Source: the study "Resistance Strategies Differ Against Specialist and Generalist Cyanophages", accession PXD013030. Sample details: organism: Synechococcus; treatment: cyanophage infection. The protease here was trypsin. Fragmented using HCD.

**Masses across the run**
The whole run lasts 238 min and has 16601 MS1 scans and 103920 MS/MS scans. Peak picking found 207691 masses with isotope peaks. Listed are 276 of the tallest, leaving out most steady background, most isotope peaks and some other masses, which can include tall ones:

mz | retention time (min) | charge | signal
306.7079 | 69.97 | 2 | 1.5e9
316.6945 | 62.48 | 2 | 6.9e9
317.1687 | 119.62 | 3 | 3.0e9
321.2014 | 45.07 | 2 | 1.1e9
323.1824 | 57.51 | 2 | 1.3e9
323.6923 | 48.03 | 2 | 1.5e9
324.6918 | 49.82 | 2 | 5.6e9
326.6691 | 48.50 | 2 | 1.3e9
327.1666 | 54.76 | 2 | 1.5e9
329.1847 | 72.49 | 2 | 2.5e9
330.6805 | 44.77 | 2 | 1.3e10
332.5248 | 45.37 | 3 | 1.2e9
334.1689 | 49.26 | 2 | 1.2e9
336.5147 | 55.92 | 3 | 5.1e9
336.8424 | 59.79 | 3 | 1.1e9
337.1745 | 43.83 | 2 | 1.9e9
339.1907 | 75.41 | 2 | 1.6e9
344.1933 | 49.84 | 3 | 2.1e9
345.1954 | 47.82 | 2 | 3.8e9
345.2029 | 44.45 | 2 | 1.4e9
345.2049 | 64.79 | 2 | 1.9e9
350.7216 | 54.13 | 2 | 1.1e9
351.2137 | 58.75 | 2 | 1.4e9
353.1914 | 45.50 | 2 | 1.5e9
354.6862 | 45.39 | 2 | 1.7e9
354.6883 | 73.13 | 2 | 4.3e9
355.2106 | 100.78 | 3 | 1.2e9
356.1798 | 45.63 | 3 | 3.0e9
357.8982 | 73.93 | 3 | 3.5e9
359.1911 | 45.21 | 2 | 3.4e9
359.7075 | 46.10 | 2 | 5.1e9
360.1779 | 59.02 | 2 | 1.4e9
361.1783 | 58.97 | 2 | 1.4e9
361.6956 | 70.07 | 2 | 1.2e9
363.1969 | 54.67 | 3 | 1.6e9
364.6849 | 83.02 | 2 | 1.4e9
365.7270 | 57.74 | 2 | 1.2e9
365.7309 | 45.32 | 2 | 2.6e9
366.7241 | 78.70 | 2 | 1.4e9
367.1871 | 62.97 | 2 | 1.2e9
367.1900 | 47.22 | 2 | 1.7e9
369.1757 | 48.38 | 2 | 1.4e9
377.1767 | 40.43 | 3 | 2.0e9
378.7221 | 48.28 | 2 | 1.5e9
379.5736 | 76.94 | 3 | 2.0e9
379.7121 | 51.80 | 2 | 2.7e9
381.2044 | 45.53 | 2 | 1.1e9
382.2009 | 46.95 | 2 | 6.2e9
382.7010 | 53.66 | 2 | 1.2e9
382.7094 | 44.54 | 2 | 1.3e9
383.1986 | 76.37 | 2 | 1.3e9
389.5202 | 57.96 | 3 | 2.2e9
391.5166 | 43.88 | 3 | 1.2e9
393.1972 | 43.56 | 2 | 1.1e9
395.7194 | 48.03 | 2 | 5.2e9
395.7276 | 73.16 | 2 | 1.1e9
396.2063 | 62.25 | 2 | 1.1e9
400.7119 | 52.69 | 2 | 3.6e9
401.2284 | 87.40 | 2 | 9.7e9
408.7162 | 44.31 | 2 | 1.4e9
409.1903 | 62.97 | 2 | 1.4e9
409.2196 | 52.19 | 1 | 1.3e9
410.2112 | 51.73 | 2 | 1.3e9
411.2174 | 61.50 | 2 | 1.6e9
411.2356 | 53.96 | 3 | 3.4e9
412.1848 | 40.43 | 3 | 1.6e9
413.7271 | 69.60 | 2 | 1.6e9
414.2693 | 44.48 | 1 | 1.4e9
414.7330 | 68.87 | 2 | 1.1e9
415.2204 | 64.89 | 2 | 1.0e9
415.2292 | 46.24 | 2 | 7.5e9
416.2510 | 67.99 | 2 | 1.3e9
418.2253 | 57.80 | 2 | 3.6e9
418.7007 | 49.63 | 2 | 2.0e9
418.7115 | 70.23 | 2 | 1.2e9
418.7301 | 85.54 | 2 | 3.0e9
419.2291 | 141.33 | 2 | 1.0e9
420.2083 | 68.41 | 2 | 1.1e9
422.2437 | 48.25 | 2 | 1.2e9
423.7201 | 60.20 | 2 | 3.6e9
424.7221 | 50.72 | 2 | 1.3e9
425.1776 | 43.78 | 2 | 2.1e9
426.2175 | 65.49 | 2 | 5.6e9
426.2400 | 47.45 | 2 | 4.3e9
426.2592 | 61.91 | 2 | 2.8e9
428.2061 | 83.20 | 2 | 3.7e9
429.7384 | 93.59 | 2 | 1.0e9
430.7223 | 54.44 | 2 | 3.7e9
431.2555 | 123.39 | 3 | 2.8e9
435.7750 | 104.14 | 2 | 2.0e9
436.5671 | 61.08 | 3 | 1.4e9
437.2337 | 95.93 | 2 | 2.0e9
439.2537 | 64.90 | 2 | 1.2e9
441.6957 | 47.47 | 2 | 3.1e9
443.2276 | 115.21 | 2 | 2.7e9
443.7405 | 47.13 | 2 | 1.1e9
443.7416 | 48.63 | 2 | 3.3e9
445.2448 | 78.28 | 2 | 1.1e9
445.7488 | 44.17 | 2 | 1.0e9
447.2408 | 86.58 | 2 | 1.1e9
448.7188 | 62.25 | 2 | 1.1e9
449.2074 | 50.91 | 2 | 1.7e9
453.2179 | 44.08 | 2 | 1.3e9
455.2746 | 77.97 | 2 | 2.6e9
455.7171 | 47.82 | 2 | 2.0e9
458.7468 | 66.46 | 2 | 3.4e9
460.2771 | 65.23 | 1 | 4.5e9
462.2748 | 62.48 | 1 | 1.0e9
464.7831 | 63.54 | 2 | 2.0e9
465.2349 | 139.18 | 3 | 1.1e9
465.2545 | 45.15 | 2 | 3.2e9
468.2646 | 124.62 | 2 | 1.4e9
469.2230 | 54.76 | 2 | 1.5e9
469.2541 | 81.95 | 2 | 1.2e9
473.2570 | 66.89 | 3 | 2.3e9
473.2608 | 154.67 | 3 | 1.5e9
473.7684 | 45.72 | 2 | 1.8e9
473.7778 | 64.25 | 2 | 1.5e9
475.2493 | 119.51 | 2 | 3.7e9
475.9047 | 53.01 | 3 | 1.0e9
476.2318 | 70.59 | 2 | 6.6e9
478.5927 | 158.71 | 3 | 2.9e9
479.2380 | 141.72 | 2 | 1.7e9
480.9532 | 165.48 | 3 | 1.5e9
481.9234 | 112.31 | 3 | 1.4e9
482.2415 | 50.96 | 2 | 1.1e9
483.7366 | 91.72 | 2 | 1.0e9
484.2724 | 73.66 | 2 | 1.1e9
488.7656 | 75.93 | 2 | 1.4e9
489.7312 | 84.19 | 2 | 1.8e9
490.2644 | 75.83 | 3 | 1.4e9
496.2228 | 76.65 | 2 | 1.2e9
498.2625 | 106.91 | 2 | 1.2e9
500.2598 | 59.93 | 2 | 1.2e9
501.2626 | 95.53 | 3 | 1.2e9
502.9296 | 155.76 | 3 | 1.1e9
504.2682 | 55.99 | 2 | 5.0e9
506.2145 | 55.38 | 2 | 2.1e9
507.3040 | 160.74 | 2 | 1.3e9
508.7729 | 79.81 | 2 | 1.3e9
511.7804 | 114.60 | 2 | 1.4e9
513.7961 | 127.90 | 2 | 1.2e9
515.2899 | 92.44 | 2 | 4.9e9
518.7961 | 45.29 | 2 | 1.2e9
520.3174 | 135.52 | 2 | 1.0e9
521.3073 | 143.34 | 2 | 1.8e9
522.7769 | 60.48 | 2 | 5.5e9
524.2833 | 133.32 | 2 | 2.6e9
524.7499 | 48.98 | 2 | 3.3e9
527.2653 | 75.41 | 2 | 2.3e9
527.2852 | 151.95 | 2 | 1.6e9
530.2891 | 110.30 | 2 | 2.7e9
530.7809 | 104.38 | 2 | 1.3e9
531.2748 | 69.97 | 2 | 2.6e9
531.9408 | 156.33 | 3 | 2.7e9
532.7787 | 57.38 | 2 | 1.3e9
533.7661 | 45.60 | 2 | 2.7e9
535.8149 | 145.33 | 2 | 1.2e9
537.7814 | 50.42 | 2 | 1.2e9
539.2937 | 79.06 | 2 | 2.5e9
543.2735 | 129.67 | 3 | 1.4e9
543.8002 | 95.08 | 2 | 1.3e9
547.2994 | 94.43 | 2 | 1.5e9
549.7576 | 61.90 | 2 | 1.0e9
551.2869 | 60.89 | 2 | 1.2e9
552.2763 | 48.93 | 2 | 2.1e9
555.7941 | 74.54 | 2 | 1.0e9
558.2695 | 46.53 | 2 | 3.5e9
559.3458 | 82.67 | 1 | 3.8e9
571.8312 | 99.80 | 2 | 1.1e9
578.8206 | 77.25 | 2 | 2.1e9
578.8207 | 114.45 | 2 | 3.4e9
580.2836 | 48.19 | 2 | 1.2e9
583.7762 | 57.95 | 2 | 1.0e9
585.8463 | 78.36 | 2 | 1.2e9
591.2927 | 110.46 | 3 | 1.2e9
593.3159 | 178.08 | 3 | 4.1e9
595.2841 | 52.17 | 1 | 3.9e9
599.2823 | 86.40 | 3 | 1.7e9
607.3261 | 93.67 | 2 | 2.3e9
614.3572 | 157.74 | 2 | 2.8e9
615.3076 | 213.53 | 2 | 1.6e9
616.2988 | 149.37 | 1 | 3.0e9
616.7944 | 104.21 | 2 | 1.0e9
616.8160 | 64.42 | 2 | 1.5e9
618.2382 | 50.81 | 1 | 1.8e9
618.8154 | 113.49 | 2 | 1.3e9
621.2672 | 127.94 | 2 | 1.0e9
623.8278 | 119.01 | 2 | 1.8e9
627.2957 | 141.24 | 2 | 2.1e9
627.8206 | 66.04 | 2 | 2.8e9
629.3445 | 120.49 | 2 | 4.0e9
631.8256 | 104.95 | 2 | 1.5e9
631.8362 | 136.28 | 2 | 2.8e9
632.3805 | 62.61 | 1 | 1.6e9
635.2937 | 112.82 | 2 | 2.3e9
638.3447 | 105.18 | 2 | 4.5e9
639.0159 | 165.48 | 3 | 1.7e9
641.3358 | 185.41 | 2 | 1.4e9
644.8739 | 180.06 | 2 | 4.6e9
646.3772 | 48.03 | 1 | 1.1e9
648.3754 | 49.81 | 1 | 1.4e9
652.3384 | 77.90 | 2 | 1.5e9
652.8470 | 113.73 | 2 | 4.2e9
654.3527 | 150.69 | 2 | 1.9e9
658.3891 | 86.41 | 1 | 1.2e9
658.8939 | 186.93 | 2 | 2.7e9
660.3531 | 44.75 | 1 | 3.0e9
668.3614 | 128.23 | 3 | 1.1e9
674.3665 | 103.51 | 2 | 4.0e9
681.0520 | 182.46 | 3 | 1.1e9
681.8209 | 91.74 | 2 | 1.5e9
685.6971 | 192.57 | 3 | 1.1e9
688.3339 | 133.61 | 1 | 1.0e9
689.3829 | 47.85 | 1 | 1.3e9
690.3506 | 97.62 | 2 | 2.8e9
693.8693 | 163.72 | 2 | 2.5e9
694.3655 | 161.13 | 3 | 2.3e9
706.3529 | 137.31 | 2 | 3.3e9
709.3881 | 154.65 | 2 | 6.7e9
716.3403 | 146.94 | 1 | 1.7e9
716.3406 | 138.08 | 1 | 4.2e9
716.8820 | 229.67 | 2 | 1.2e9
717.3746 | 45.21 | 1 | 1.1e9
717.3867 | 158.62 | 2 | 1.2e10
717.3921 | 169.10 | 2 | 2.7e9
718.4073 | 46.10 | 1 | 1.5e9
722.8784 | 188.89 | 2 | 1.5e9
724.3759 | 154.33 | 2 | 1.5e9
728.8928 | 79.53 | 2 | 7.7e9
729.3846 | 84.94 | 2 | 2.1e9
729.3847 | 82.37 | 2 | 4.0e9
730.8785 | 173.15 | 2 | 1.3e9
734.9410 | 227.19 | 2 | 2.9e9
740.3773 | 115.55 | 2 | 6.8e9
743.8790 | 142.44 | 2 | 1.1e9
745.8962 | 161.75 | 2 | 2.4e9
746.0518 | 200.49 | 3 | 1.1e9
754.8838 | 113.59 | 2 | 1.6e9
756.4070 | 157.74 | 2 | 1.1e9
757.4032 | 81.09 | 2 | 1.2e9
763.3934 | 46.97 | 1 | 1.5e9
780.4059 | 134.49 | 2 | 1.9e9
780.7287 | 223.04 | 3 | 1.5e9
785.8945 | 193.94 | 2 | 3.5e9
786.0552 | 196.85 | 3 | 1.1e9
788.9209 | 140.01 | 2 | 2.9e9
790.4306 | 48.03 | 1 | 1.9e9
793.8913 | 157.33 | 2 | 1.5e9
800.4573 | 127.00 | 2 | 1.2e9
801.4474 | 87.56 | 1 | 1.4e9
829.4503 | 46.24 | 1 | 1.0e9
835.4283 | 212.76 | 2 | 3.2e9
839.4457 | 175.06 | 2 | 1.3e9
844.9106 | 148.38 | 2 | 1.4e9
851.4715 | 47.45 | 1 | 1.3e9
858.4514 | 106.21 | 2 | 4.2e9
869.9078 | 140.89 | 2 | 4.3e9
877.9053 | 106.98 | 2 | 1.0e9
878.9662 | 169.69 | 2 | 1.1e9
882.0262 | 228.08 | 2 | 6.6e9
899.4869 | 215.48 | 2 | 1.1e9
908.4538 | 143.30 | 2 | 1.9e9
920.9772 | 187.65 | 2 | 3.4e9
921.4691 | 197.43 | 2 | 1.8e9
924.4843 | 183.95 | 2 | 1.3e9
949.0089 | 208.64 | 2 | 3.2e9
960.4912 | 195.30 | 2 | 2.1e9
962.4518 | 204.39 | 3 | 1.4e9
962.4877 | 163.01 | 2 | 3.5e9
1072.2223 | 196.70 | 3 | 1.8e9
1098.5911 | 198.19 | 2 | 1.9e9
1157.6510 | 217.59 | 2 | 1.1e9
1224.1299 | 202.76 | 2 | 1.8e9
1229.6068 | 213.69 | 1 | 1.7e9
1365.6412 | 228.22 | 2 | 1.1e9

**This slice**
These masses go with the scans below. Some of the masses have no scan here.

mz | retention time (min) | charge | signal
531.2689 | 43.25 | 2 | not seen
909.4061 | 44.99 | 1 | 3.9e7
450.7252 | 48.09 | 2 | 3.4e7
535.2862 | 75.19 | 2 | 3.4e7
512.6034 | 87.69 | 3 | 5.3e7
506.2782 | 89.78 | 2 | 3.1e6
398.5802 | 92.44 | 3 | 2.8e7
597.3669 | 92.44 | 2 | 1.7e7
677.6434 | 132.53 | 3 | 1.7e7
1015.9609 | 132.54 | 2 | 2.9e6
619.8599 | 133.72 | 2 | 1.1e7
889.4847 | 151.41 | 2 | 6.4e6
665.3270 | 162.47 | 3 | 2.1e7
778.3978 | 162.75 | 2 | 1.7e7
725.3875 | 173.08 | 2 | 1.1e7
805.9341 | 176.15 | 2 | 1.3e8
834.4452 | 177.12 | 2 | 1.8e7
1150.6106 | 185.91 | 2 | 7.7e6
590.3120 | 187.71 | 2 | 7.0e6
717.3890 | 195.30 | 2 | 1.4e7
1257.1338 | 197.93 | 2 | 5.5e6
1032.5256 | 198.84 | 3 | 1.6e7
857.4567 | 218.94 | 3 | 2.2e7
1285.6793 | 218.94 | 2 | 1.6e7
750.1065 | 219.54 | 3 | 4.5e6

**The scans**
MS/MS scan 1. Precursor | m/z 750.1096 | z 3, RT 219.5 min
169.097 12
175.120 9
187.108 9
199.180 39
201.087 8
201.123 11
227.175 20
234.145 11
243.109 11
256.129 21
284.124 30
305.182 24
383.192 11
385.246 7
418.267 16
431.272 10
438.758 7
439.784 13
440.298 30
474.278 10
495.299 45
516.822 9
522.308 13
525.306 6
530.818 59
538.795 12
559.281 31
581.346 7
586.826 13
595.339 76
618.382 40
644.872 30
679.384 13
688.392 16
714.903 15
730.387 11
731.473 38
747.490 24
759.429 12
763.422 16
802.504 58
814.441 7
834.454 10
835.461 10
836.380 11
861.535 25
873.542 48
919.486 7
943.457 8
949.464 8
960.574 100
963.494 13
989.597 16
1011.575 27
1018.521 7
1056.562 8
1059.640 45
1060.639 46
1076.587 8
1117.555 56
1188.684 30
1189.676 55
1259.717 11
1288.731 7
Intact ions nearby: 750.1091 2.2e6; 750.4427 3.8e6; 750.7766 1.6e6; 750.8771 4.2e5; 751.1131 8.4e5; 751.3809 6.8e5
Possible identities:
* LLGRPPINQAEVSAAISLIASK - almost certain
Assigned peaks: 169.097 is internal-VS-H2O | 187.108 is internal-VS | 199.180 is a_2 | 201.087 is internal-AE | 201.123 is y_4-NH3++ | 227.175 is b_2 | 234.145 is y_2 | 243.109 is internal-NQ | 305.182 is y_3 | 385.246 is internal-AISL | 418.267 is y_4 | 431.272 is b_8++ | 440.298 is b_4 | 495.299 is b_9++ | 522.308 is b_10-NH3++ | 530.818 is b_10++ | 586.826 is b_11-NH3++ | 595.339 is b_11++ | 618.382 is y_6 | 644.872 is b_12++ | 679.384 is b_13-H2O++ | 688.392 is b_13++ | 714.903 is b_14-H2O++ | 731.473 is y_7 | 747.490 is b_7 | 759.429 is b_15++ | 802.504 is y_8 | 861.535 is b_8 | 873.542 is y_9 | 960.574 is y_10 | 989.597 is b_9 | 1011.575 is y_20++ | 1059.640 is y_11 | 1060.639 is b_10 | 1188.684 is y_12 | 1189.676 is b_11 | 1259.717 is y_13 | 1288.731 is b_12

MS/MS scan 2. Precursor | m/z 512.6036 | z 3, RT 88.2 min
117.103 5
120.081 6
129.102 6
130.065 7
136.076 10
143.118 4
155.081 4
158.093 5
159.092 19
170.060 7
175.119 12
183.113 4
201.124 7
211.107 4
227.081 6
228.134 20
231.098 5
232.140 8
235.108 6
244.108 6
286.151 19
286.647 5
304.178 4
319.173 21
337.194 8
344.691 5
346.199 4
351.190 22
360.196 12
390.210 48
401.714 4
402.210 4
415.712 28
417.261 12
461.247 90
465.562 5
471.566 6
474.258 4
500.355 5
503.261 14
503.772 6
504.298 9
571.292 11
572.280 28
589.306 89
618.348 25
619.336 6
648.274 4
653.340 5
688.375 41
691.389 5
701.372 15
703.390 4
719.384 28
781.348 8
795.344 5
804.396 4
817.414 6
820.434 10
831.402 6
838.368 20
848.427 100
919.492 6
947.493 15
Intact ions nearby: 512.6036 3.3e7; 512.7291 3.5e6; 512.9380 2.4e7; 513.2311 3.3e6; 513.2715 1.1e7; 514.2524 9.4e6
Possible identities:
* RFLSNTEVQAASGR - almost certain
Assigned peaks: 120.081 is immonium F | 158.093 is y_1-NH3 | 175.119 is y_1 | 183.113 is internal-LS-H2O | 201.124 is internal-LS | 228.134 is internal-VQ | 231.098 is internal-TE | 232.140 is y_2 | 286.151 is y_6-H2O++ | 286.647 is y_6-NH3++ | 304.178 is b_2 | 319.173 is y_3 | 344.691 is y_7++ | 351.190 is b_6-H2O++ | 360.196 is b_6++ | 390.210 is y_4 | 415.712 is b_7-H2O++ | 417.261 is b_3 | 461.247 is y_5 | 504.298 is b_4 | 571.292 is y_6-H2O | 572.280 is y_6-NH3 | 589.306 is y_6 | 688.375 is y_7 | 691.389 is a_6 | 701.372 is b_6-H2O | 719.384 is b_6 | 817.414 is y_8 | 820.434 is a_7 | 831.402 is b_7-NH3 | 848.427 is b_7 | 947.493 is b_8

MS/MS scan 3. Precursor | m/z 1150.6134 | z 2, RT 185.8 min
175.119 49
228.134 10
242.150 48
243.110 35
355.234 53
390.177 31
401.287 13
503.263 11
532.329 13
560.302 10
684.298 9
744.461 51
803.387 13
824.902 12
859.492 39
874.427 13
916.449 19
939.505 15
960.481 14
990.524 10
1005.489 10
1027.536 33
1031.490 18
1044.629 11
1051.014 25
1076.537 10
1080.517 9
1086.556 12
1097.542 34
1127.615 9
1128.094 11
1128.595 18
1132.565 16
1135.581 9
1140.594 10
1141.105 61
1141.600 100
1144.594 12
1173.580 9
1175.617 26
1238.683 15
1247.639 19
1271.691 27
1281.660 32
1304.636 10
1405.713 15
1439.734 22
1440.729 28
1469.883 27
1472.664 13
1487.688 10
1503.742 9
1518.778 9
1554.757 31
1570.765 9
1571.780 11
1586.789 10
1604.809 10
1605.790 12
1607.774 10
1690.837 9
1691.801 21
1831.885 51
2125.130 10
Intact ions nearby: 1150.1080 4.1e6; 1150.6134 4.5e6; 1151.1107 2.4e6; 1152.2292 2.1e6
Possible identities:
* RFQPVNVGEPSIDDTIEILR with an M+2 precursor - highly likely
Assigned peaks: 175.119 is y_1 | 401.287 is y_3 | 744.461 is y_6 | 859.492 is y_7 | 1027.536 is b_9 | 1140.594 is precursor-H2O++ | 1141.105 is precursor-NH3++ | 1141.600 is precursor-NH3++ M+1 | 1271.691 is y_11 | 1439.734 is b_13 | 1440.729 is y_13-NH3 | 1554.757 is b_14

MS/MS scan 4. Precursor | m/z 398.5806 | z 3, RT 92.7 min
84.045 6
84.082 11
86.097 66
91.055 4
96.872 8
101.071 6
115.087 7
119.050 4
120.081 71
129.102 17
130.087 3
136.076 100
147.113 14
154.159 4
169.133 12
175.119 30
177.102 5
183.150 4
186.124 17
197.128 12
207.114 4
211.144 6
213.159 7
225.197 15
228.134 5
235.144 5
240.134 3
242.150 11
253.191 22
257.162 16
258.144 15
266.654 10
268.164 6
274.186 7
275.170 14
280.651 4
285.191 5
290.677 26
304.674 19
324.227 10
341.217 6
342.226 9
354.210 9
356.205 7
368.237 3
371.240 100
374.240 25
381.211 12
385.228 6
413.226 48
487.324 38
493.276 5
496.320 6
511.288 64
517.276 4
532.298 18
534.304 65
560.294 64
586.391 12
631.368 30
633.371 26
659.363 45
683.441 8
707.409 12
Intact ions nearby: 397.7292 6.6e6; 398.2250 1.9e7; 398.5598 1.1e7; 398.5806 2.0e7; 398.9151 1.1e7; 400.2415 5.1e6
Possible identities:
* DGKPLPVIVQK - almost certain
Assigned peaks: 84.045 is immonium Q-NH3 | 84.082 is immonium K-NH3 | 86.097 is immonium L/I | 101.071 is immonium Q | 129.102 is y_1-H2O | 130.087 is y_1-NH3 | 147.113 is y_1 | 257.162 is y_2-H2O | 258.144 is y_2-NH3 | 275.170 is y_2 | 304.674 is b_6++ | 341.217 is internal-IVQ | 342.226 is y_6++ | 354.210 is b_7++ | 374.240 is y_3 | 487.324 is y_4 | 493.276 is b_5-H2O | 511.288 is b_5 | 586.391 is y_5 | 683.441 is y_6 | 707.409 is b_7

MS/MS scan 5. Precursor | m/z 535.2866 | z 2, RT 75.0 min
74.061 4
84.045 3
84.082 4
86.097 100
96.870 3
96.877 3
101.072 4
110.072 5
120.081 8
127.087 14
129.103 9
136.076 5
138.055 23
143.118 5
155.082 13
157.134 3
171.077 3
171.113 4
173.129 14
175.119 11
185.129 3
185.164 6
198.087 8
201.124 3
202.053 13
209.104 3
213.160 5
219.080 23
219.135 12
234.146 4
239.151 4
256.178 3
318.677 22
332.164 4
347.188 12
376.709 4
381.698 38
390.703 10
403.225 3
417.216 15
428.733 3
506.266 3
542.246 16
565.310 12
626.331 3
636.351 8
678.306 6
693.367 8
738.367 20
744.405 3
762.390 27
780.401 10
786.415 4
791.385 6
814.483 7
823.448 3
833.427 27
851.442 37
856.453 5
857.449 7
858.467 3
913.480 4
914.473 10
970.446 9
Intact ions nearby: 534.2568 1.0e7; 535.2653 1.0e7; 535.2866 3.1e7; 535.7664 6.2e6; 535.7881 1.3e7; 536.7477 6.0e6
Possible identities:
* HALATAAGSAIS - almost certain
Assigned peaks: 74.061 is immonium T | 86.097 is immonium L/I | 110.072 is immonium H | 157.134 is internal-AL-CO | 185.129 is internal-AL | 201.124 is y_2-H2O | 209.104 is b_2 | 219.135 is y_2 | 318.677 is b_7++ | 347.188 is b_8++ | 381.698 is b_9-H2O++ | 390.703 is b_9++ | 417.216 is b_10-H2O++ | 565.310 is b_6 | 636.351 is b_7 | 693.367 is b_8 | 762.390 is b_9-H2O | 780.401 is b_9 | 823.448 is a_10 | 833.427 is b_10-H2O | 851.442 is b_10

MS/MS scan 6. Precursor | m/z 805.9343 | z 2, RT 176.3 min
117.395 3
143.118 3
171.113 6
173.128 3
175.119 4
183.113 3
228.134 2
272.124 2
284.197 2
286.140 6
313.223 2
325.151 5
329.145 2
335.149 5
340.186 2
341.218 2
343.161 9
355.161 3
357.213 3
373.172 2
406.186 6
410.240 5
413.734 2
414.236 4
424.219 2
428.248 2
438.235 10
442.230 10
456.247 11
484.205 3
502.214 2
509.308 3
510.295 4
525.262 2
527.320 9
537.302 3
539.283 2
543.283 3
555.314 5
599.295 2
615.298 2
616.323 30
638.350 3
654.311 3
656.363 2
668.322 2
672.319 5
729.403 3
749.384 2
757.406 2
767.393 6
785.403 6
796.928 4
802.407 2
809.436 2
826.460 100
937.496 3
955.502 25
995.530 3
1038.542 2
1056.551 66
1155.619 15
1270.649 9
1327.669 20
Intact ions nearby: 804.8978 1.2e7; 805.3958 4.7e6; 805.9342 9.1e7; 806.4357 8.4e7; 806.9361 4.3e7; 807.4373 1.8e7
Possible identities:
* LGIGDVTEPLPLAC(+57.02)R - almost certain
Assigned peaks: 143.118 is a_2 | 171.113 is b_2 | 175.119 is y_1 | 228.134 is internal-GIG | 272.124 is internal-GDV | 284.197 is b_3 | 286.140 is internal-IGD | 313.223 is a_4 | 335.149 is y_2 | 340.186 is internal-EPL | 341.218 is b_4 | 343.161 is internal-GIGD | 373.172 is internal-GDVT | 406.186 is y_3 | 413.734 is y_7++ | 428.248 is a_5 | 438.235 is b_5-H2O | 456.247 is b_5 | 527.320 is a_6 | 537.302 is b_6-H2O | 555.314 is b_6 | 599.295 is y_5-NH3 | 616.323 is y_5 | 638.350 is b_7-H2O | 656.363 is b_7 | 729.403 is y_6 | 749.384 is y_14++ | 757.406 is a_8 | 767.393 is b_8-H2O | 785.403 is b_8 | 796.928 is precursor-H2O++ | 809.436 is y_7-NH3 | 826.460 is y_7 | 937.496 is y_8-H2O | 955.502 is y_8 | 1038.542 is y_9-H2O | 1056.551 is y_9 | 1155.619 is y_10 | 1270.649 is y_11 | 1327.669 is y_12

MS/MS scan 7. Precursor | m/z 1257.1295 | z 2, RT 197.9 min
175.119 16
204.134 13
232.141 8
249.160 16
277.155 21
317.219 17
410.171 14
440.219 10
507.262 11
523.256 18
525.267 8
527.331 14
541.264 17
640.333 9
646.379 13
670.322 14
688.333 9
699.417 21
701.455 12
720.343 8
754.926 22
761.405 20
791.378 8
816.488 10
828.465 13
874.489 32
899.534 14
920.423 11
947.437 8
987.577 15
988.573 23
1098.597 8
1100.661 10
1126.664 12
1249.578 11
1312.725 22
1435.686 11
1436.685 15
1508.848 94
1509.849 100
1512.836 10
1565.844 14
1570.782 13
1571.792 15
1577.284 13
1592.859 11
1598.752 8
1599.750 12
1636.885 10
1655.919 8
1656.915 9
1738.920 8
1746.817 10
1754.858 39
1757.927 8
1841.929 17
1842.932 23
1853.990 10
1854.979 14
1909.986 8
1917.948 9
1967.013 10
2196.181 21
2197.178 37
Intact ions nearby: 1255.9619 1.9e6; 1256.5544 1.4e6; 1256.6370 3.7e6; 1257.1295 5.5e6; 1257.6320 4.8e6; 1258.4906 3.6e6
Possible identities:
* ATNTGTGN(+0.98)GTASTNYLILDSEILGK with an M+1 precursor - highly likely
Assigned peaks: 204.134 is y_2 | 317.219 is y_3 | 646.379 is y_6 | 761.405 is y_7 | 874.489 is y_8 | 987.577 is y_9 | 988.573 is y_9 M+1 | 1100.661 is y_10 | 1565.844 is y_14 | 1636.885 is y_15 | 1909.986 is y_18 | 1967.013 is y_19

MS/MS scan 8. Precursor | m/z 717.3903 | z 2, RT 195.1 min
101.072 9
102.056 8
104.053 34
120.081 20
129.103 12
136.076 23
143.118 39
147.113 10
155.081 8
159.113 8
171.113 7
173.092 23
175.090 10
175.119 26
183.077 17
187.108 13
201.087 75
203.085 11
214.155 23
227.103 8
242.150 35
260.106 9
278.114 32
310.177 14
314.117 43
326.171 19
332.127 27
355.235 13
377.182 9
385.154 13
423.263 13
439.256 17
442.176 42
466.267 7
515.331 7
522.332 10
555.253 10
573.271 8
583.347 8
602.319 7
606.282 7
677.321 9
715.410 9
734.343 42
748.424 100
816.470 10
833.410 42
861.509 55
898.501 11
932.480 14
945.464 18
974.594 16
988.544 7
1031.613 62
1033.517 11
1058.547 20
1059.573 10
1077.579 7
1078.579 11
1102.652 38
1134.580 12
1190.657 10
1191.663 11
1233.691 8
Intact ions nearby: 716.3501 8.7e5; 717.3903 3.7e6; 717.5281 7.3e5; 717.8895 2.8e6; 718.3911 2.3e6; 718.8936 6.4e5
Possible identities:
* EAMAGLLPEVLYK - almost certain
Assigned peaks: 102.056 is a_1 | 104.053 is immonium M | 129.103 is y_1-H2O | 136.076 is immonium Y | 143.118 is internal-GL-CO | 147.113 is y_1 | 171.113 is internal-GL | 173.092 is a_2 | 175.090 is internal-AM-CO | 183.077 is b_2-H2O | 201.087 is b_2 | 203.085 is internal-AM | 227.103 is internal-PE | 242.150 is internal-AGL | 260.106 is internal-MAG | 310.177 is y_2 | 314.117 is b_3-H2O | 326.171 is internal-PEV | 332.127 is b_3 | 355.235 is internal-AGLL | 385.154 is b_4-H2O | 423.263 is y_3 | 439.256 is internal-LPEV | 442.176 is b_5-H2O | 522.332 is y_4 | 573.271 is b_6 | 602.319 is internal-PEVLY | 748.424 is y_6 | 861.509 is y_7 | 974.594 is y_8 | 1031.613 is y_9 | 1102.652 is y_10 | 1233.691 is y_11

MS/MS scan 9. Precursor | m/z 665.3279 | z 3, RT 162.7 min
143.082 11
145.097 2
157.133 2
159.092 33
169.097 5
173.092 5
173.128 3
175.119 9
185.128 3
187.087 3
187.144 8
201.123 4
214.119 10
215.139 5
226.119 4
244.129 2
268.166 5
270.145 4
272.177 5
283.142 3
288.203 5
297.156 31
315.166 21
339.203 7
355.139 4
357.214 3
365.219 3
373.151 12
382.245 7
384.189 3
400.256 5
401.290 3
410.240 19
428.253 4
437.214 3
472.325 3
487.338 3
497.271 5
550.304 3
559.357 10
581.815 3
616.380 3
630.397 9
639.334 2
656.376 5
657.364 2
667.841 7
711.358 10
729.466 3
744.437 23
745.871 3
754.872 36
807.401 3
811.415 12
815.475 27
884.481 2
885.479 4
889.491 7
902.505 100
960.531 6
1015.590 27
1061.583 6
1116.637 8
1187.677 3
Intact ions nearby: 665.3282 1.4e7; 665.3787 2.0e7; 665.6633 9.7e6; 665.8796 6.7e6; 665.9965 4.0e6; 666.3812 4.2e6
Possible identities:
* ADWLSSGDTTAC(+57.02)LEALKR - almost certain
Assigned peaks: 159.092 is immonium W | 175.119 is y_1 | 355.139 is b_3-H2O | 373.151 is b_3 | 487.338 is y_4 | 581.815 is y_10++ | 616.380 is y_5 | 639.334 is y_11++ | 667.841 is y_12++ | 711.358 is y_13++ | 729.466 is y_6 | 745.871 is y_14-H2O++ | 754.872 is y_14++ | 811.415 is y_15++ | 889.491 is y_7 | 960.531 is y_8 | 1061.583 is y_9
Likely co-fragmented peptide: AAATISANASAIIR/2 at m/z 665.38, with 143.082 is b_2 | 214.119 is b_3 | 288.203 is y_2 | 315.166 is b_4 | 401.290 is y_3 | 428.253 is b_5 | 472.325 is y_4 | 559.357 is y_5 | 630.397 is y_6 | 744.437 is y_7 | 815.475 is y_8 | 902.505 is y_9 | 1015.590 is y_10 | 1116.637 is y_11 | 1187.677 is y_12

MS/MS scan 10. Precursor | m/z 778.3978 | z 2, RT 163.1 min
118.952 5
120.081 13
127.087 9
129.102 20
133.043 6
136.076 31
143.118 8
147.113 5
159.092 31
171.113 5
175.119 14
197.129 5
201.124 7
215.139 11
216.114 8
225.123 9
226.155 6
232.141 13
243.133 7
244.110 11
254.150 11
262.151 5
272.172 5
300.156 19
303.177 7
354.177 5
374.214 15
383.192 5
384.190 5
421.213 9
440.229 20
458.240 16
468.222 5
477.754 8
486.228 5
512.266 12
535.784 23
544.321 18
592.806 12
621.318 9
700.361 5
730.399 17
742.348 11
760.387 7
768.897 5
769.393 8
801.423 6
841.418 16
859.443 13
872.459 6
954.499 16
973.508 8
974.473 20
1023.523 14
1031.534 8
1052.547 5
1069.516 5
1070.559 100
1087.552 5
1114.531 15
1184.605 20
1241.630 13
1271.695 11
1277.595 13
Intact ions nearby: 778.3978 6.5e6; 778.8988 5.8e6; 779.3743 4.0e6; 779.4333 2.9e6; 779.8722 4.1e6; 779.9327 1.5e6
Possible identities:
* ELGWPTANLQVDGR - almost certain
Assigned peaks: 159.092 is immonium W | 175.119 is y_1 | 215.139 is a_2 | 225.123 is b_2-H2O | 232.141 is y_2 | 243.133 is b_2 | 300.156 is b_3 | 384.190 is internal-PTAN | 468.222 is b_4-H2O | 535.784 is y_10++ | 769.393 is precursor-H2O++ | 801.423 is y_7 | 872.459 is y_8 | 973.508 is y_9 | 1052.547 is y_10-H2O | 1070.559 is y_10

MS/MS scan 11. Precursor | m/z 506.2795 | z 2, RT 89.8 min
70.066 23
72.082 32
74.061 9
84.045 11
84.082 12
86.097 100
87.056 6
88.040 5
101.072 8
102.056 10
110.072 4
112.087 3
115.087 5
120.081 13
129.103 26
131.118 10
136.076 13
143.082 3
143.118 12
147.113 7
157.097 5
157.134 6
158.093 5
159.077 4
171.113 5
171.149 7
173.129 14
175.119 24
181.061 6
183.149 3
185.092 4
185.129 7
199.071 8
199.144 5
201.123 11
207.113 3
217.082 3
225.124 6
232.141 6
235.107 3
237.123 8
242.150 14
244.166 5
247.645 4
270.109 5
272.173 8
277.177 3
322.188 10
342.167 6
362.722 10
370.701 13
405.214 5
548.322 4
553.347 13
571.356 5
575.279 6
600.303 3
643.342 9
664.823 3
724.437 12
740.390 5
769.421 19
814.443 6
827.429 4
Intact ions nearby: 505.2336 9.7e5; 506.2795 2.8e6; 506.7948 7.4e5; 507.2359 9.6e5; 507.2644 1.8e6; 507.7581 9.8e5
Possible identities:
* LASPPEELR - about even
Assigned peaks: 70.066 is immonium P | 84.045 is immonium E-H2O | 86.097 is immonium L/I | 102.056 is immonium E | 112.087 is immonium R-NH3 | 157.134 is a_2 | 158.093 is y_1-NH3 | 175.119 is y_1 | 185.129 is b_2 | 244.166 is a_3 | 370.701 is y_6++ | 405.214 is y_7-H2O++ | 643.342 is y_5 | 740.390 is y_6 | 827.429 is y_7

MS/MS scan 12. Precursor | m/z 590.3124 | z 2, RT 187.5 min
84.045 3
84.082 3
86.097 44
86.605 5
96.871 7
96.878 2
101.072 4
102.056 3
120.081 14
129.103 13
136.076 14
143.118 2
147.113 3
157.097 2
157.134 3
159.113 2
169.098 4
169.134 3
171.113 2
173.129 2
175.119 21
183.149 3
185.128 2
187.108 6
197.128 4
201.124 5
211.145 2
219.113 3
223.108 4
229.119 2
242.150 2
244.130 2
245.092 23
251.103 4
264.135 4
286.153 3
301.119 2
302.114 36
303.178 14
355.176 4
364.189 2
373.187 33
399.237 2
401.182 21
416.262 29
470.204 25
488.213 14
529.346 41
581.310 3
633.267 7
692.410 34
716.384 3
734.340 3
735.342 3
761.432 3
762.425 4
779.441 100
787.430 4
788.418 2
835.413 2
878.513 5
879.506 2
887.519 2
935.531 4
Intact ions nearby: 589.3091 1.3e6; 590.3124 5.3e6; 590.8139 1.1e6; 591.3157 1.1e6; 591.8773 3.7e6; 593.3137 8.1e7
Possible identities:
* FN(-17.03)GVSYIIQR - more likely than not
Assigned peaks: 84.045 is immonium Q-NH3 | 86.097 is immonium L/I | 101.072 is immonium Q | 120.081 is immonium F | 129.103 is internal-GV-CO | 136.076 is immonium Y | 157.097 is internal-GV | 159.113 is internal-VS-CO | 169.098 is internal-VS-H2O | 175.119 is y_1 | 187.108 is internal-VS | 223.108 is internal-SY-CO | 242.150 is internal-IQ | 244.130 is internal-GVS | 245.092 is b_2 | 251.103 is internal-SY | 286.153 is y_2-NH3 | 302.114 is b_3 | 303.178 is y_2 | 364.189 is internal-SYI | 373.187 is a_4 | 399.237 is y_3-NH3 | 401.182 is b_4 | 416.262 is y_3 | 470.204 is b_5-H2O | 488.213 is b_5 | 529.346 is y_4 | 581.310 is precursor-H2O++ | 633.267 is b_6-H2O | 692.410 is y_5 | 761.432 is y_6-H2O | 779.441 is y_6 | 878.513 is y_7 | 935.531 is y_8

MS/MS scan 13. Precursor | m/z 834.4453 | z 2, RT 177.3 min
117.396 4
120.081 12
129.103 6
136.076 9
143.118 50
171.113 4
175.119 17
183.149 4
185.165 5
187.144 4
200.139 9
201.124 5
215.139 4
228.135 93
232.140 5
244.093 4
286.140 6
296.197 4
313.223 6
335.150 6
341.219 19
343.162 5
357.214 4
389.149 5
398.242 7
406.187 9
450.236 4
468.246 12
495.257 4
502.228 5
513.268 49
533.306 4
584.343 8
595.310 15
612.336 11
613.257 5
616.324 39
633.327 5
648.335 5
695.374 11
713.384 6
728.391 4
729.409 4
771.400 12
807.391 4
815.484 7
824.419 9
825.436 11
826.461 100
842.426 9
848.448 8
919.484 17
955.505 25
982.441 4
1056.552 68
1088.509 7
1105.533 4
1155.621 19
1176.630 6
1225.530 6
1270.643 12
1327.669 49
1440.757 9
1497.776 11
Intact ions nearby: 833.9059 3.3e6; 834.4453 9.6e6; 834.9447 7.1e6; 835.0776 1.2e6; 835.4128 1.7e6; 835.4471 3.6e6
Compared with scan 6, this peptide measures about 57.02 Da heavier. The peaks in common include that scan's y_5, y_6, y_7, y_8, y_9, y_10, y_11 and y_12. Moved by the same mass: scan 6's b_2 to 228.135, b_3 to 341.219, b_4 to 398.242, b_5 to 513.268, b_6 to 612.336.
Possible identities:
* (+57.02)-LGIGDVTEPLPLAC(+57.02)R - highly likely
Assigned peaks: 143.118 is a_1 | 171.113 is b_1 | 175.119 is y_1 | 200.139 is a_2 | 201.124 is internal-VT | 228.135 is b_2 | 286.140 is internal-IGD | 313.223 is a_3 | 335.150 is y_2 | 341.219 is b_3 | 343.162 is internal-GIGD | 398.242 is b_4 | 406.187 is y_3 | 495.257 is b_5-H2O | 513.268 is b_5 | 584.343 is a_6 | 612.336 is b_6 | 616.324 is y_5 | 695.374 is b_7-H2O | 713.384 is b_7 | 729.409 is y_6 | 824.419 is b_8-H2O | 825.436 is precursor-H2O++ | 826.461 is y_7 | 842.426 is b_8 | 955.505 is y_8 | 1056.552 is y_9 | 1155.621 is y_10 | 1270.643 is y_11 | 1327.669 is y_12 | 1440.757 is y_13 | 1497.776 is y_14

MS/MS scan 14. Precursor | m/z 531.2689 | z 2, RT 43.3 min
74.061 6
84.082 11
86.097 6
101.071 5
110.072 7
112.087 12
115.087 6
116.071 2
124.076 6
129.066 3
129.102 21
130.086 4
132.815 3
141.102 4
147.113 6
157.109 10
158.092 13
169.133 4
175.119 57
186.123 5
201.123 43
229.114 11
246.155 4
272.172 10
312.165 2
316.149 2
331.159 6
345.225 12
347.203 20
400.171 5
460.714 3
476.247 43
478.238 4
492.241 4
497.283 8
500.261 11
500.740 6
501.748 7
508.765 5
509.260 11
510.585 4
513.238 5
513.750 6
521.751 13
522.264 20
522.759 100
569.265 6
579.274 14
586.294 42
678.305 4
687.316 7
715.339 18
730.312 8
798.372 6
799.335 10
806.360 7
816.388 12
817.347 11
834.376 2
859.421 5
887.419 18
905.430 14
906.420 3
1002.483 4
Possible identities:
* RVQSDETAR - almost certain
Assigned peaks: 74.061 is immonium T | 101.071 is immonium Q | 112.087 is immonium R-NH3 | 157.109 is y_1-H2O | 158.092 is y_1-NH3 | 175.119 is y_1 | 246.155 is y_2 | 347.203 is y_3 | 476.247 is y_4 | 522.264 is precursor-H2O++ | 522.759 is precursor-NH3++ | 569.265 is b_5-NH3 | 586.294 is b_5 | 678.305 is y_6 | 715.339 is b_6 | 798.372 is b_7-H2O | 806.360 is y_7 | 816.388 is b_7 | 887.419 is b_8 | 905.430 is y_8

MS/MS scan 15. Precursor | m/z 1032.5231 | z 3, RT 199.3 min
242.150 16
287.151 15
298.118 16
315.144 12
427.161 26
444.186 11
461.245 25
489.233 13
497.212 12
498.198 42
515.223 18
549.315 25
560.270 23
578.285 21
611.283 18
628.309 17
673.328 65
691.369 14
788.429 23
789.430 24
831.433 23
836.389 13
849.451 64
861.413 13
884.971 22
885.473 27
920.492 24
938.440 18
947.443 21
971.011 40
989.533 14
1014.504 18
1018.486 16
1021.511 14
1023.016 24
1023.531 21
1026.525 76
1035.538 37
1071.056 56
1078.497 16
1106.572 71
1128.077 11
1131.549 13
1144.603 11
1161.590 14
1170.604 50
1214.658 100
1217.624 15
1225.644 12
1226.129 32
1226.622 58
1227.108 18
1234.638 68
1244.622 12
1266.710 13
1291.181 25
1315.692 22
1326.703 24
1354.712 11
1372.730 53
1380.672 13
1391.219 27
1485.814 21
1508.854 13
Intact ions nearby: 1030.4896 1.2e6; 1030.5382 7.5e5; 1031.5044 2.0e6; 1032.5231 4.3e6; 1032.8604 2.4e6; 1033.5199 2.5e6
Possible identities:
* QWEAIQQAAETAAPPVLLNRDEDFINR - almost certain
Assigned peaks: 242.150 is internal-IQ | 287.151 is a_2 | 298.118 is b_2-NH3 | 315.144 is b_2 | 427.161 is b_3-NH3 | 444.186 is b_3 | 497.212 is b_4-H2O | 498.198 is b_4-NH3 | 515.223 is b_4 | 549.315 is y_4 | 611.283 is b_5-NH3 | 628.309 is b_5 | 849.451 is y_14++ | 884.971 is y_15++ | 885.473 is y_15++ M+1 | 920.492 is y_16++ | 938.440 is b_8-NH3 | 971.011 is y_17++ | 1026.525 is precursor-H2O+++ | 1035.538 is y_18++ | 1071.056 is y_19++ | 1106.572 is y_20++ | 1161.590 is y_21-H2O++ | 1170.604 is y_21++ | 1225.644 is y_22-H2O++ | 1226.129 is y_22-NH3++ | 1226.622 is y_22-NH3++ M+1 | 1234.638 is y_22++ | 1291.181 is y_23++ | 1326.703 is y_24++ | 1380.672 is b_13-H2O | 1391.219 is y_25++

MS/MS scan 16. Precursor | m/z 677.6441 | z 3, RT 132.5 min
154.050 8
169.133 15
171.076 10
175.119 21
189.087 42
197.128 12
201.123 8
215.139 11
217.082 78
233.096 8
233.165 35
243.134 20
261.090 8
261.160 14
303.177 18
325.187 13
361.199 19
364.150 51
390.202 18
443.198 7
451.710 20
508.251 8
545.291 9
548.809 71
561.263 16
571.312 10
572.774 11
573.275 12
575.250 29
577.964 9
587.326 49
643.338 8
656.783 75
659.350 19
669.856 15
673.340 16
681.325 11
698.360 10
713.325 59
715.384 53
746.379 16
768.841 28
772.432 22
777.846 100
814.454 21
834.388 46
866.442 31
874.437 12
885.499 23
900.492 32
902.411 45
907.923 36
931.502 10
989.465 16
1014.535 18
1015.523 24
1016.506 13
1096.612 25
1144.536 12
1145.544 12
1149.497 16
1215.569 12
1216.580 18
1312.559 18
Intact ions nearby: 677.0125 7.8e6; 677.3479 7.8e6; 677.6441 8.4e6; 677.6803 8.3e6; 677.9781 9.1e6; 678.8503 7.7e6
Possible identities:
* SEFIEIYC(+57.02)DQGKEEAGR - almost certain
Assigned peaks: 175.119 is y_1 | 189.087 is a_2 | 215.139 is internal-IE-CO | 217.082 is b_2 | 233.165 is internal-FI-CO | 243.134 is internal-IE | 261.160 is internal-FI | 303.177 is y_3 | 364.150 is b_3 | 390.202 is internal-EFI | 561.263 is y_5 | 575.250 is y_10++ | 656.783 is y_11++ | 713.325 is y_12++ | 746.379 is y_7 | 768.841 is y_13-H2O++ | 777.846 is y_13++ | 834.388 is y_14++ | 874.437 is y_8 | 907.923 is y_15++ | 989.465 is y_9 | 1149.497 is y_10 | 1312.559 is y_11

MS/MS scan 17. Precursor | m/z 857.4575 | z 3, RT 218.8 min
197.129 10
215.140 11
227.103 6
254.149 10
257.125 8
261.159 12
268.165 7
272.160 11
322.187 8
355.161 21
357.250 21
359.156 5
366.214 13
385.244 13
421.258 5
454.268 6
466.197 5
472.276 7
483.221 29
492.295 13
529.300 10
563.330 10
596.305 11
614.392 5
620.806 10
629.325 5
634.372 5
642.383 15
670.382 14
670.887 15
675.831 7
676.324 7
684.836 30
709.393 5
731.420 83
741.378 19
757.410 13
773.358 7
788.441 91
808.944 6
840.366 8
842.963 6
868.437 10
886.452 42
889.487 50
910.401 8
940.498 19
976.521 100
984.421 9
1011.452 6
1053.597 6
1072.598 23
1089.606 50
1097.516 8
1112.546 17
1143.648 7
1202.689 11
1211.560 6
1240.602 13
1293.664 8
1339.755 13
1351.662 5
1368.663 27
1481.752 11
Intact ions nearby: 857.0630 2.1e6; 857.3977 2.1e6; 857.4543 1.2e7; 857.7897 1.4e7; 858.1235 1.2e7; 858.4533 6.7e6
Possible identities:
* ITGISGLDEPEQQLLSTGPAAAVFR - almost certain
Assigned peaks: 197.129 is b_2-H2O | 215.140 is b_2 | 227.103 is internal-EP | 254.149 is b_3-H2O | 257.125 is internal-QQ | 272.160 is b_3 | 322.187 is y_2 | 355.161 is internal-PEQ | 357.250 is a_4 | 366.214 is y_7++ | 385.244 is b_4 | 421.258 is y_3 | 454.268 is b_5-H2O | 472.276 is b_5 | 483.221 is internal-PEQQ | 492.295 is y_4 | 529.300 is b_6 | 563.330 is y_5 | 596.305 is internal-PEQQL | 634.372 is y_6 | 642.383 is b_7 | 709.393 is internal-PEQQLL | 731.420 is y_7 | 757.410 is b_8 | 788.441 is y_8 | 868.437 is b_9-H2O | 886.452 is b_9 | 889.487 is y_9 | 976.521 is y_10 | 1089.606 is y_11 | 1112.546 is b_11 | 1202.689 is y_12 | 1240.602 is b_12 | 1368.663 is b_13 | 1481.752 is b_14

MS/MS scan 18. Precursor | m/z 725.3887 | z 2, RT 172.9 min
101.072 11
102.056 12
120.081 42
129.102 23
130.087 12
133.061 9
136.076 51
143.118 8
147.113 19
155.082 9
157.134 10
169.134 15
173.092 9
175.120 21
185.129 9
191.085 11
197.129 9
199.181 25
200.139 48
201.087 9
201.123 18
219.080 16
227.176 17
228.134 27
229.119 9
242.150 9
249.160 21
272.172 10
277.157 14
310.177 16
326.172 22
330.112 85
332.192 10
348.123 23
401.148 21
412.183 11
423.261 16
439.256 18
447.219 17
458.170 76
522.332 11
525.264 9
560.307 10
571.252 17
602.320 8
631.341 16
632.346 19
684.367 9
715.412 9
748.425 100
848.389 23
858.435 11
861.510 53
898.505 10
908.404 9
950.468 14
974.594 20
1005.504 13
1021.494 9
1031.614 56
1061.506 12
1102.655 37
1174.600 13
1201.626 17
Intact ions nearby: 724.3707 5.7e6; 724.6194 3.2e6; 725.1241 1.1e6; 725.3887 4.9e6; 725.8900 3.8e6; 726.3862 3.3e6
Compared with scan 8, the neutral mass is about 16.00 Da heavier. Recurring here: that scan's y_2, y_3, y_4, y_6, y_7, y_8, y_9 and y_10. Moved by the same mass: scan 8's b_3 to 348.123.
Possible identities:
* EAM(+15.99)AGLLPEVLYK - almost certain
Assigned peaks: 102.056 is a_1 | 129.102 is y_1-H2O | 130.087 is y_1-NH3 | 136.076 is immonium Y | 147.113 is y_1 | 173.092 is a_2 | 191.085 is internal-AM(+15.99)-CO | 199.181 is internal-LL-CO | 201.087 is b_2 | 201.123 is internal-EV-CO | 219.080 is internal-AM(+15.99) | 227.176 is internal-LL | 229.119 is internal-EV | 242.150 is internal-AGL | 249.160 is internal-LY-CO | 277.157 is internal-LY | 310.177 is y_2 | 326.172 is internal-PEV | 330.112 is b_3-H2O | 348.123 is b_3 | 401.148 is b_4-H2O | 412.183 is b_5-CH4SO | 423.261 is y_3 | 439.256 is internal-LPEV | 458.170 is b_5-H2O | 522.332 is y_4 | 525.264 is b_6-CH4SO | 571.252 is b_6-H2O | 602.320 is internal-PEVLY | 748.425 is y_6 | 861.510 is y_7 | 974.594 is y_8 | 1031.614 is y_9 | 1102.655 is y_10

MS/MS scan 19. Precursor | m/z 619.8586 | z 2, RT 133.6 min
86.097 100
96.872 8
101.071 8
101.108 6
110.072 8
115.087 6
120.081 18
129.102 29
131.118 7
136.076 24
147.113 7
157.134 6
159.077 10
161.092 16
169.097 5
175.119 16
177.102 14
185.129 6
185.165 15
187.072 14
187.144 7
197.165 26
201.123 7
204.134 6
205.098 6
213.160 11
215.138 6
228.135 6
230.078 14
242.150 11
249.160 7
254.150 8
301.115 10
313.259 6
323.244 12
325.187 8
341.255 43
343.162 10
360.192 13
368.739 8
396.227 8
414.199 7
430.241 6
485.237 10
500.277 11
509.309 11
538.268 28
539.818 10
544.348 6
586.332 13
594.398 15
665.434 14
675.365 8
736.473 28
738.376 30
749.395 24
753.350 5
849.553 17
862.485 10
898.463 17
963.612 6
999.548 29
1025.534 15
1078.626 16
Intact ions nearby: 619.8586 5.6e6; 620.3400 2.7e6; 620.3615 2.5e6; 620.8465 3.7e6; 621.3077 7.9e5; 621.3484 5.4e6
Possible identities:
* KVLPGVAALNDAA - almost certain
Assigned peaks: 86.097 is immonium L/I | 101.108 is a_1 | 161.092 is y_2 | 228.135 is internal-GVA | 242.150 is internal-VAA | 254.150 is internal-PGV | 301.115 is internal-NDA | 313.259 is a_3 | 323.244 is b_3-H2O | 325.187 is internal-PGVA | 341.255 is b_3 | 343.162 is internal-LND | 368.739 is b_8++ | 396.227 is internal-PGVAA | 414.199 is internal-ALND | 485.237 is y_5-H2O | 509.309 is internal-PGVAAL | 539.818 is b_11++ | 594.398 is b_6 | 665.434 is b_7 | 736.473 is b_8 | 849.553 is b_9 | 898.463 is y_10 | 1078.626 is b_11

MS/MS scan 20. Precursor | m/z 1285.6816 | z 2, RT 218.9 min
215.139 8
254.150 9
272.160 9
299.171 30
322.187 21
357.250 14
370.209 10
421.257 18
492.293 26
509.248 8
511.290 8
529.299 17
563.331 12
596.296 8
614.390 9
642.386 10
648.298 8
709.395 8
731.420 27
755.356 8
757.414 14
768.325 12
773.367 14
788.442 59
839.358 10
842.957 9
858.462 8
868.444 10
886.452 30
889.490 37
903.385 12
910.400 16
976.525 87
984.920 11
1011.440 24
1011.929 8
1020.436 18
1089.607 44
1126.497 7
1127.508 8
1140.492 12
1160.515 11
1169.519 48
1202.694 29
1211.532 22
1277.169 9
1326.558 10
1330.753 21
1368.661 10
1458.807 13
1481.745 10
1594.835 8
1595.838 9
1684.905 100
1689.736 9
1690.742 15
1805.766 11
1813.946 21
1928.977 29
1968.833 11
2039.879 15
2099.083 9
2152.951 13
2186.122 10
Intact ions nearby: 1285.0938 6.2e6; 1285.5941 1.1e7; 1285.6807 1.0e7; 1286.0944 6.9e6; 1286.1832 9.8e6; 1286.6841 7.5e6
Same neutral mass as scan 17, in a different charge state and at about the same time. The peaks in common include scan 17's y_4, y_5, y_7, y_8, y_9, y_10, y_11 and y_12.
Possible identities:
* ITGISGLDEPEQQLLSTGPAAAVFR - almost certain
Assigned peaks: 215.139 is b_2 | 254.150 is b_3-H2O | 272.160 is b_3 | 322.187 is y_2 | 370.209 is internal-QQL | 421.257 is y_3 | 492.293 is y_4 | 511.290 is b_6-H2O | 529.299 is b_6 | 563.331 is y_5 | 614.390 is a_7 | 642.386 is b_7 | 731.420 is y_7 | 757.414 is b_8 | 788.442 is y_8 | 842.957 is y_16++ | 858.462 is a_9 | 868.444 is b_9-H2O | 886.452 is b_9 | 889.490 is y_9 | 976.525 is y_10 | 1089.607 is y_11 | 1202.694 is y_12 | 1277.169 is precursor-NH3++ | 1330.753 is y_13 | 1368.661 is b_13 | 1458.807 is y_14 | 1481.745 is b_14 | 1594.835 is b_15 | 1595.838 is b_15 M+1 | 1684.905 is y_16 | 1813.946 is y_17 | 1928.977 is y_18 | 2099.083 is y_20 | 2186.122 is y_21

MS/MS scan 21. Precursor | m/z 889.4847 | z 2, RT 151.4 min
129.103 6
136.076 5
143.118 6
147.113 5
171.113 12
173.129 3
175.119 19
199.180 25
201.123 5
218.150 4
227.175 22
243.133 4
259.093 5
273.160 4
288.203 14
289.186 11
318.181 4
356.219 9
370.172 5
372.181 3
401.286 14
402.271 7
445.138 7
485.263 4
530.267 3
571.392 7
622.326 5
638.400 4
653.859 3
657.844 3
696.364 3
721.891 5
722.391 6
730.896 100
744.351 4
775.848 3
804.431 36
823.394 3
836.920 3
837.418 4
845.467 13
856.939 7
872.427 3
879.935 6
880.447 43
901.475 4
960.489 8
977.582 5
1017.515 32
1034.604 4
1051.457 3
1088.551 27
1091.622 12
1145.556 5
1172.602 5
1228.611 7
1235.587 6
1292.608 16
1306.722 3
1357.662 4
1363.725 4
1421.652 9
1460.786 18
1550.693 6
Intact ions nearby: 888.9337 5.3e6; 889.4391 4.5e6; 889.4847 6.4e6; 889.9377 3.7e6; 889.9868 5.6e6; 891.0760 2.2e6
Possible identities:
* AVFPGSQGGPLEHVIAAK - almost certain
Assigned peaks: 129.103 is y_1-H2O | 143.118 is a_2 | 147.113 is y_1 | 171.113 is b_2 | 201.123 is y_2-NH3 | 218.150 is y_2 | 243.133 is internal-LE | 289.186 is y_3 | 318.181 is b_3 | 370.172 is internal-PGSQ | 402.271 is y_4 | 638.400 is y_6 | 653.859 is y_13++ | 721.891 is y_15-H2O++ | 722.391 is y_15-NH3++ | 730.896 is y_15++ | 804.431 is y_16++ | 977.582 is y_9 | 1034.604 is y_10 | 1091.622 is y_11 | 1306.722 is y_13 | 1363.725 is y_14 | 1460.786 is y_15
Likely co-fragmented peptide: LLEEGM(+15.99)AGDNC(+57.02)GLLLR/2 at m/z 888.93, with 175.119 is y_1 | 227.175 is b_2 | 288.203 is y_2 | 356.219 is b_3 | 401.286 is y_3 | 485.263 is b_4 | 571.392 is y_5 | 845.467 is y_7 | 960.489 is y_8 | 1017.515 is y_9 | 1088.551 is y_10 | 1235.587 is y_11 | 1292.608 is y_12 | 1421.652 is y_13 | 1550.693 is y_14

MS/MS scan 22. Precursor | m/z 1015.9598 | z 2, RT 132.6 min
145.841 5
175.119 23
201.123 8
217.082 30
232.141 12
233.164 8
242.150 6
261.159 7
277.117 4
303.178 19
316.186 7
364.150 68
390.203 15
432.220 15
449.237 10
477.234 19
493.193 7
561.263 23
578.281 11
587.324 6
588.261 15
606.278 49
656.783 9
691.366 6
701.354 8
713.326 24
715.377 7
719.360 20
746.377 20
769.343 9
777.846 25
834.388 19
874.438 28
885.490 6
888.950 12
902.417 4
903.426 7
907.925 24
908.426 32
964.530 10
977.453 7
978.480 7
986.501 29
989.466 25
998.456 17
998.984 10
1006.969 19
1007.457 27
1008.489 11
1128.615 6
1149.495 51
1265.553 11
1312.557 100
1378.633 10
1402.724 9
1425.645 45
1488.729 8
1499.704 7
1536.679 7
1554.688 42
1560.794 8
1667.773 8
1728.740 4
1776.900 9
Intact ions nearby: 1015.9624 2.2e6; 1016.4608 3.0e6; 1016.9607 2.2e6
The same neutral mass as scan 16, at another charge and at about the same time. The peaks in common include that scan's y_9, y_10, y_11, y_11++, y_12++, y_13++, y_14++ and y_15++.
Possible identities:
* SEFIEIYC(+57.02)DQGKEEAGR - almost certain
Assigned peaks: 175.119 is y_1 | 217.082 is b_2 | 232.141 is y_2 | 233.164 is internal-FI-CO | 261.159 is internal-FI | 277.117 is internal-EF | 303.178 is y_3 | 364.150 is b_3 | 390.203 is internal-EFI | 432.220 is y_4 | 449.237 is a_4 | 477.234 is b_4 | 561.263 is y_5 | 578.281 is a_5 | 588.261 is b_5-H2O | 606.278 is b_5 | 656.783 is y_11++ | 691.366 is a_6 | 701.354 is b_6-H2O | 713.326 is y_12++ | 719.360 is b_6 | 746.377 is y_7 | 777.846 is y_13++ | 834.388 is y_14++ | 874.438 is y_8 | 907.925 is y_15++ | 908.426 is y_15++ M+1 | 989.466 is y_9 | 1149.495 is y_10 | 1312.557 is y_11 | 1425.645 is y_12 | 1536.679 is y_13-H2O | 1554.688 is y_13 | 1667.773 is y_14 | 1728.740 is b_14

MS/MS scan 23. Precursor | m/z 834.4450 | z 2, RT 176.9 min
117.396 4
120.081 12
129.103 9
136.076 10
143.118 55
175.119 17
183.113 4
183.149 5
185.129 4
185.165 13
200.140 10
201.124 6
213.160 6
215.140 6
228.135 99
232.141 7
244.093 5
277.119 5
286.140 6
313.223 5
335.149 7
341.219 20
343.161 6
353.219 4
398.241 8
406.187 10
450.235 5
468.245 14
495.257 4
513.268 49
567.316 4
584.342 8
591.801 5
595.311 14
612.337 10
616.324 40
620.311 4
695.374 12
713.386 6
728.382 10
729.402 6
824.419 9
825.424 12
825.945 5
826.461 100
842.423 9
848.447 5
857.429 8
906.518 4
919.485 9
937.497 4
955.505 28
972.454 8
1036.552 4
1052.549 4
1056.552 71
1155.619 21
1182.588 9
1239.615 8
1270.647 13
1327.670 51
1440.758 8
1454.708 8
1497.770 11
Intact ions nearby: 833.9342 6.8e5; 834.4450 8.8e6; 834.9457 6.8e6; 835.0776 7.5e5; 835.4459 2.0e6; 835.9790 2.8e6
Same precursor as scan 13 and at about the same time. Shared peaks include that scan's y_7, y_8, y_9, y_10, y_11, y_12, y_13 and y_14.
Possible identities:
* (+57.02)-LGIGDVTEPLPLAC(+57.02)R - more likely than not
Assigned peaks: 143.118 is a_1 | 175.119 is y_1 | 183.113 is internal-VT-H2O | 185.129 is internal-LA | 200.140 is a_2 | 201.124 is internal-VT | 228.135 is b_2 | 286.140 is internal-IGD | 313.223 is a_3 | 335.149 is y_2 | 341.219 is b_3 | 343.161 is internal-GIGD | 398.241 is b_4 | 406.187 is y_3 | 495.257 is b_5-H2O | 513.268 is b_5 | 584.342 is a_6 | 612.337 is b_6 | 616.324 is y_5 | 695.374 is b_7-H2O | 713.386 is b_7 | 729.402 is y_6 | 824.419 is b_8-H2O | 826.461 is y_7 | 842.423 is b_8 | 937.497 is y_8-H2O | 955.505 is y_8 | 1056.552 is y_9 | 1155.619 is y_10 | 1270.647 is y_11 | 1327.670 is y_12 | 1440.758 is y_13 | 1497.770 is y_14

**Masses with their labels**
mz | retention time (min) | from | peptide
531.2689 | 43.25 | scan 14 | RVQSDETAR
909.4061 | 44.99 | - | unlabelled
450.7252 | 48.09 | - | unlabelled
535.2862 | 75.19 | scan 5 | HALATAAGSAIS
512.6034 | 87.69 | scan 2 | RFLSNTEVQAASGR
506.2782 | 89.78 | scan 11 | LASPPEELR (uncertain)
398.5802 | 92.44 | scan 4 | DGKPLPVIVQK
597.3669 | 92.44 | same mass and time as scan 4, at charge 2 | DGKPLPVIVQK
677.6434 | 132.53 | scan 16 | SEFIEIYC(+57.02)DQGKEEAGR
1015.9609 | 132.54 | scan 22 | SEFIEIYC(+57.02)DQGKEEAGR
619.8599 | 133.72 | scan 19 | KVLPGVAALNDAA
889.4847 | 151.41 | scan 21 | AVFPGSQGGPLEHVIAAK
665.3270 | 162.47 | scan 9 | ADWLSSGDTTAC(+57.02)LEALKR
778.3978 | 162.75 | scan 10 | ELGWPTANLQVDGR
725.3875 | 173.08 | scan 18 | EAM(+15.99)AGLLPEVLYK
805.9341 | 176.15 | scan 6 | LGIGDVTEPLPLAC(+57.02)R
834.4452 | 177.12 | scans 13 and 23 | (+57.02)-LGIGDVTEPLPLAC(+57.02)R
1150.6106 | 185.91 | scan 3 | RFQPVNVGEPSIDDTIEILR with an M+2 precursor
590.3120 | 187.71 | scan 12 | FN(-17.03)GVSYIIQR (uncertain)
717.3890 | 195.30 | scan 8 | EAMAGLLPEVLYK
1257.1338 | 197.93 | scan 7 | ATNTGTGN(+0.98)GTASTNYLILDSEILGK with an M+1 precursor
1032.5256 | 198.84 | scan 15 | QWEAIQQAAETAAPPVLLNRDEDFINR
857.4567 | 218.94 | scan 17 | ITGISGLDEPEQQLLSTGPAAAVFR
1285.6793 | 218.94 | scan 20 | ITGISGLDEPEQQLLSTGPAAAVFR
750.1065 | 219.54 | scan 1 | LLGRPPINQAEVSAAISLIASK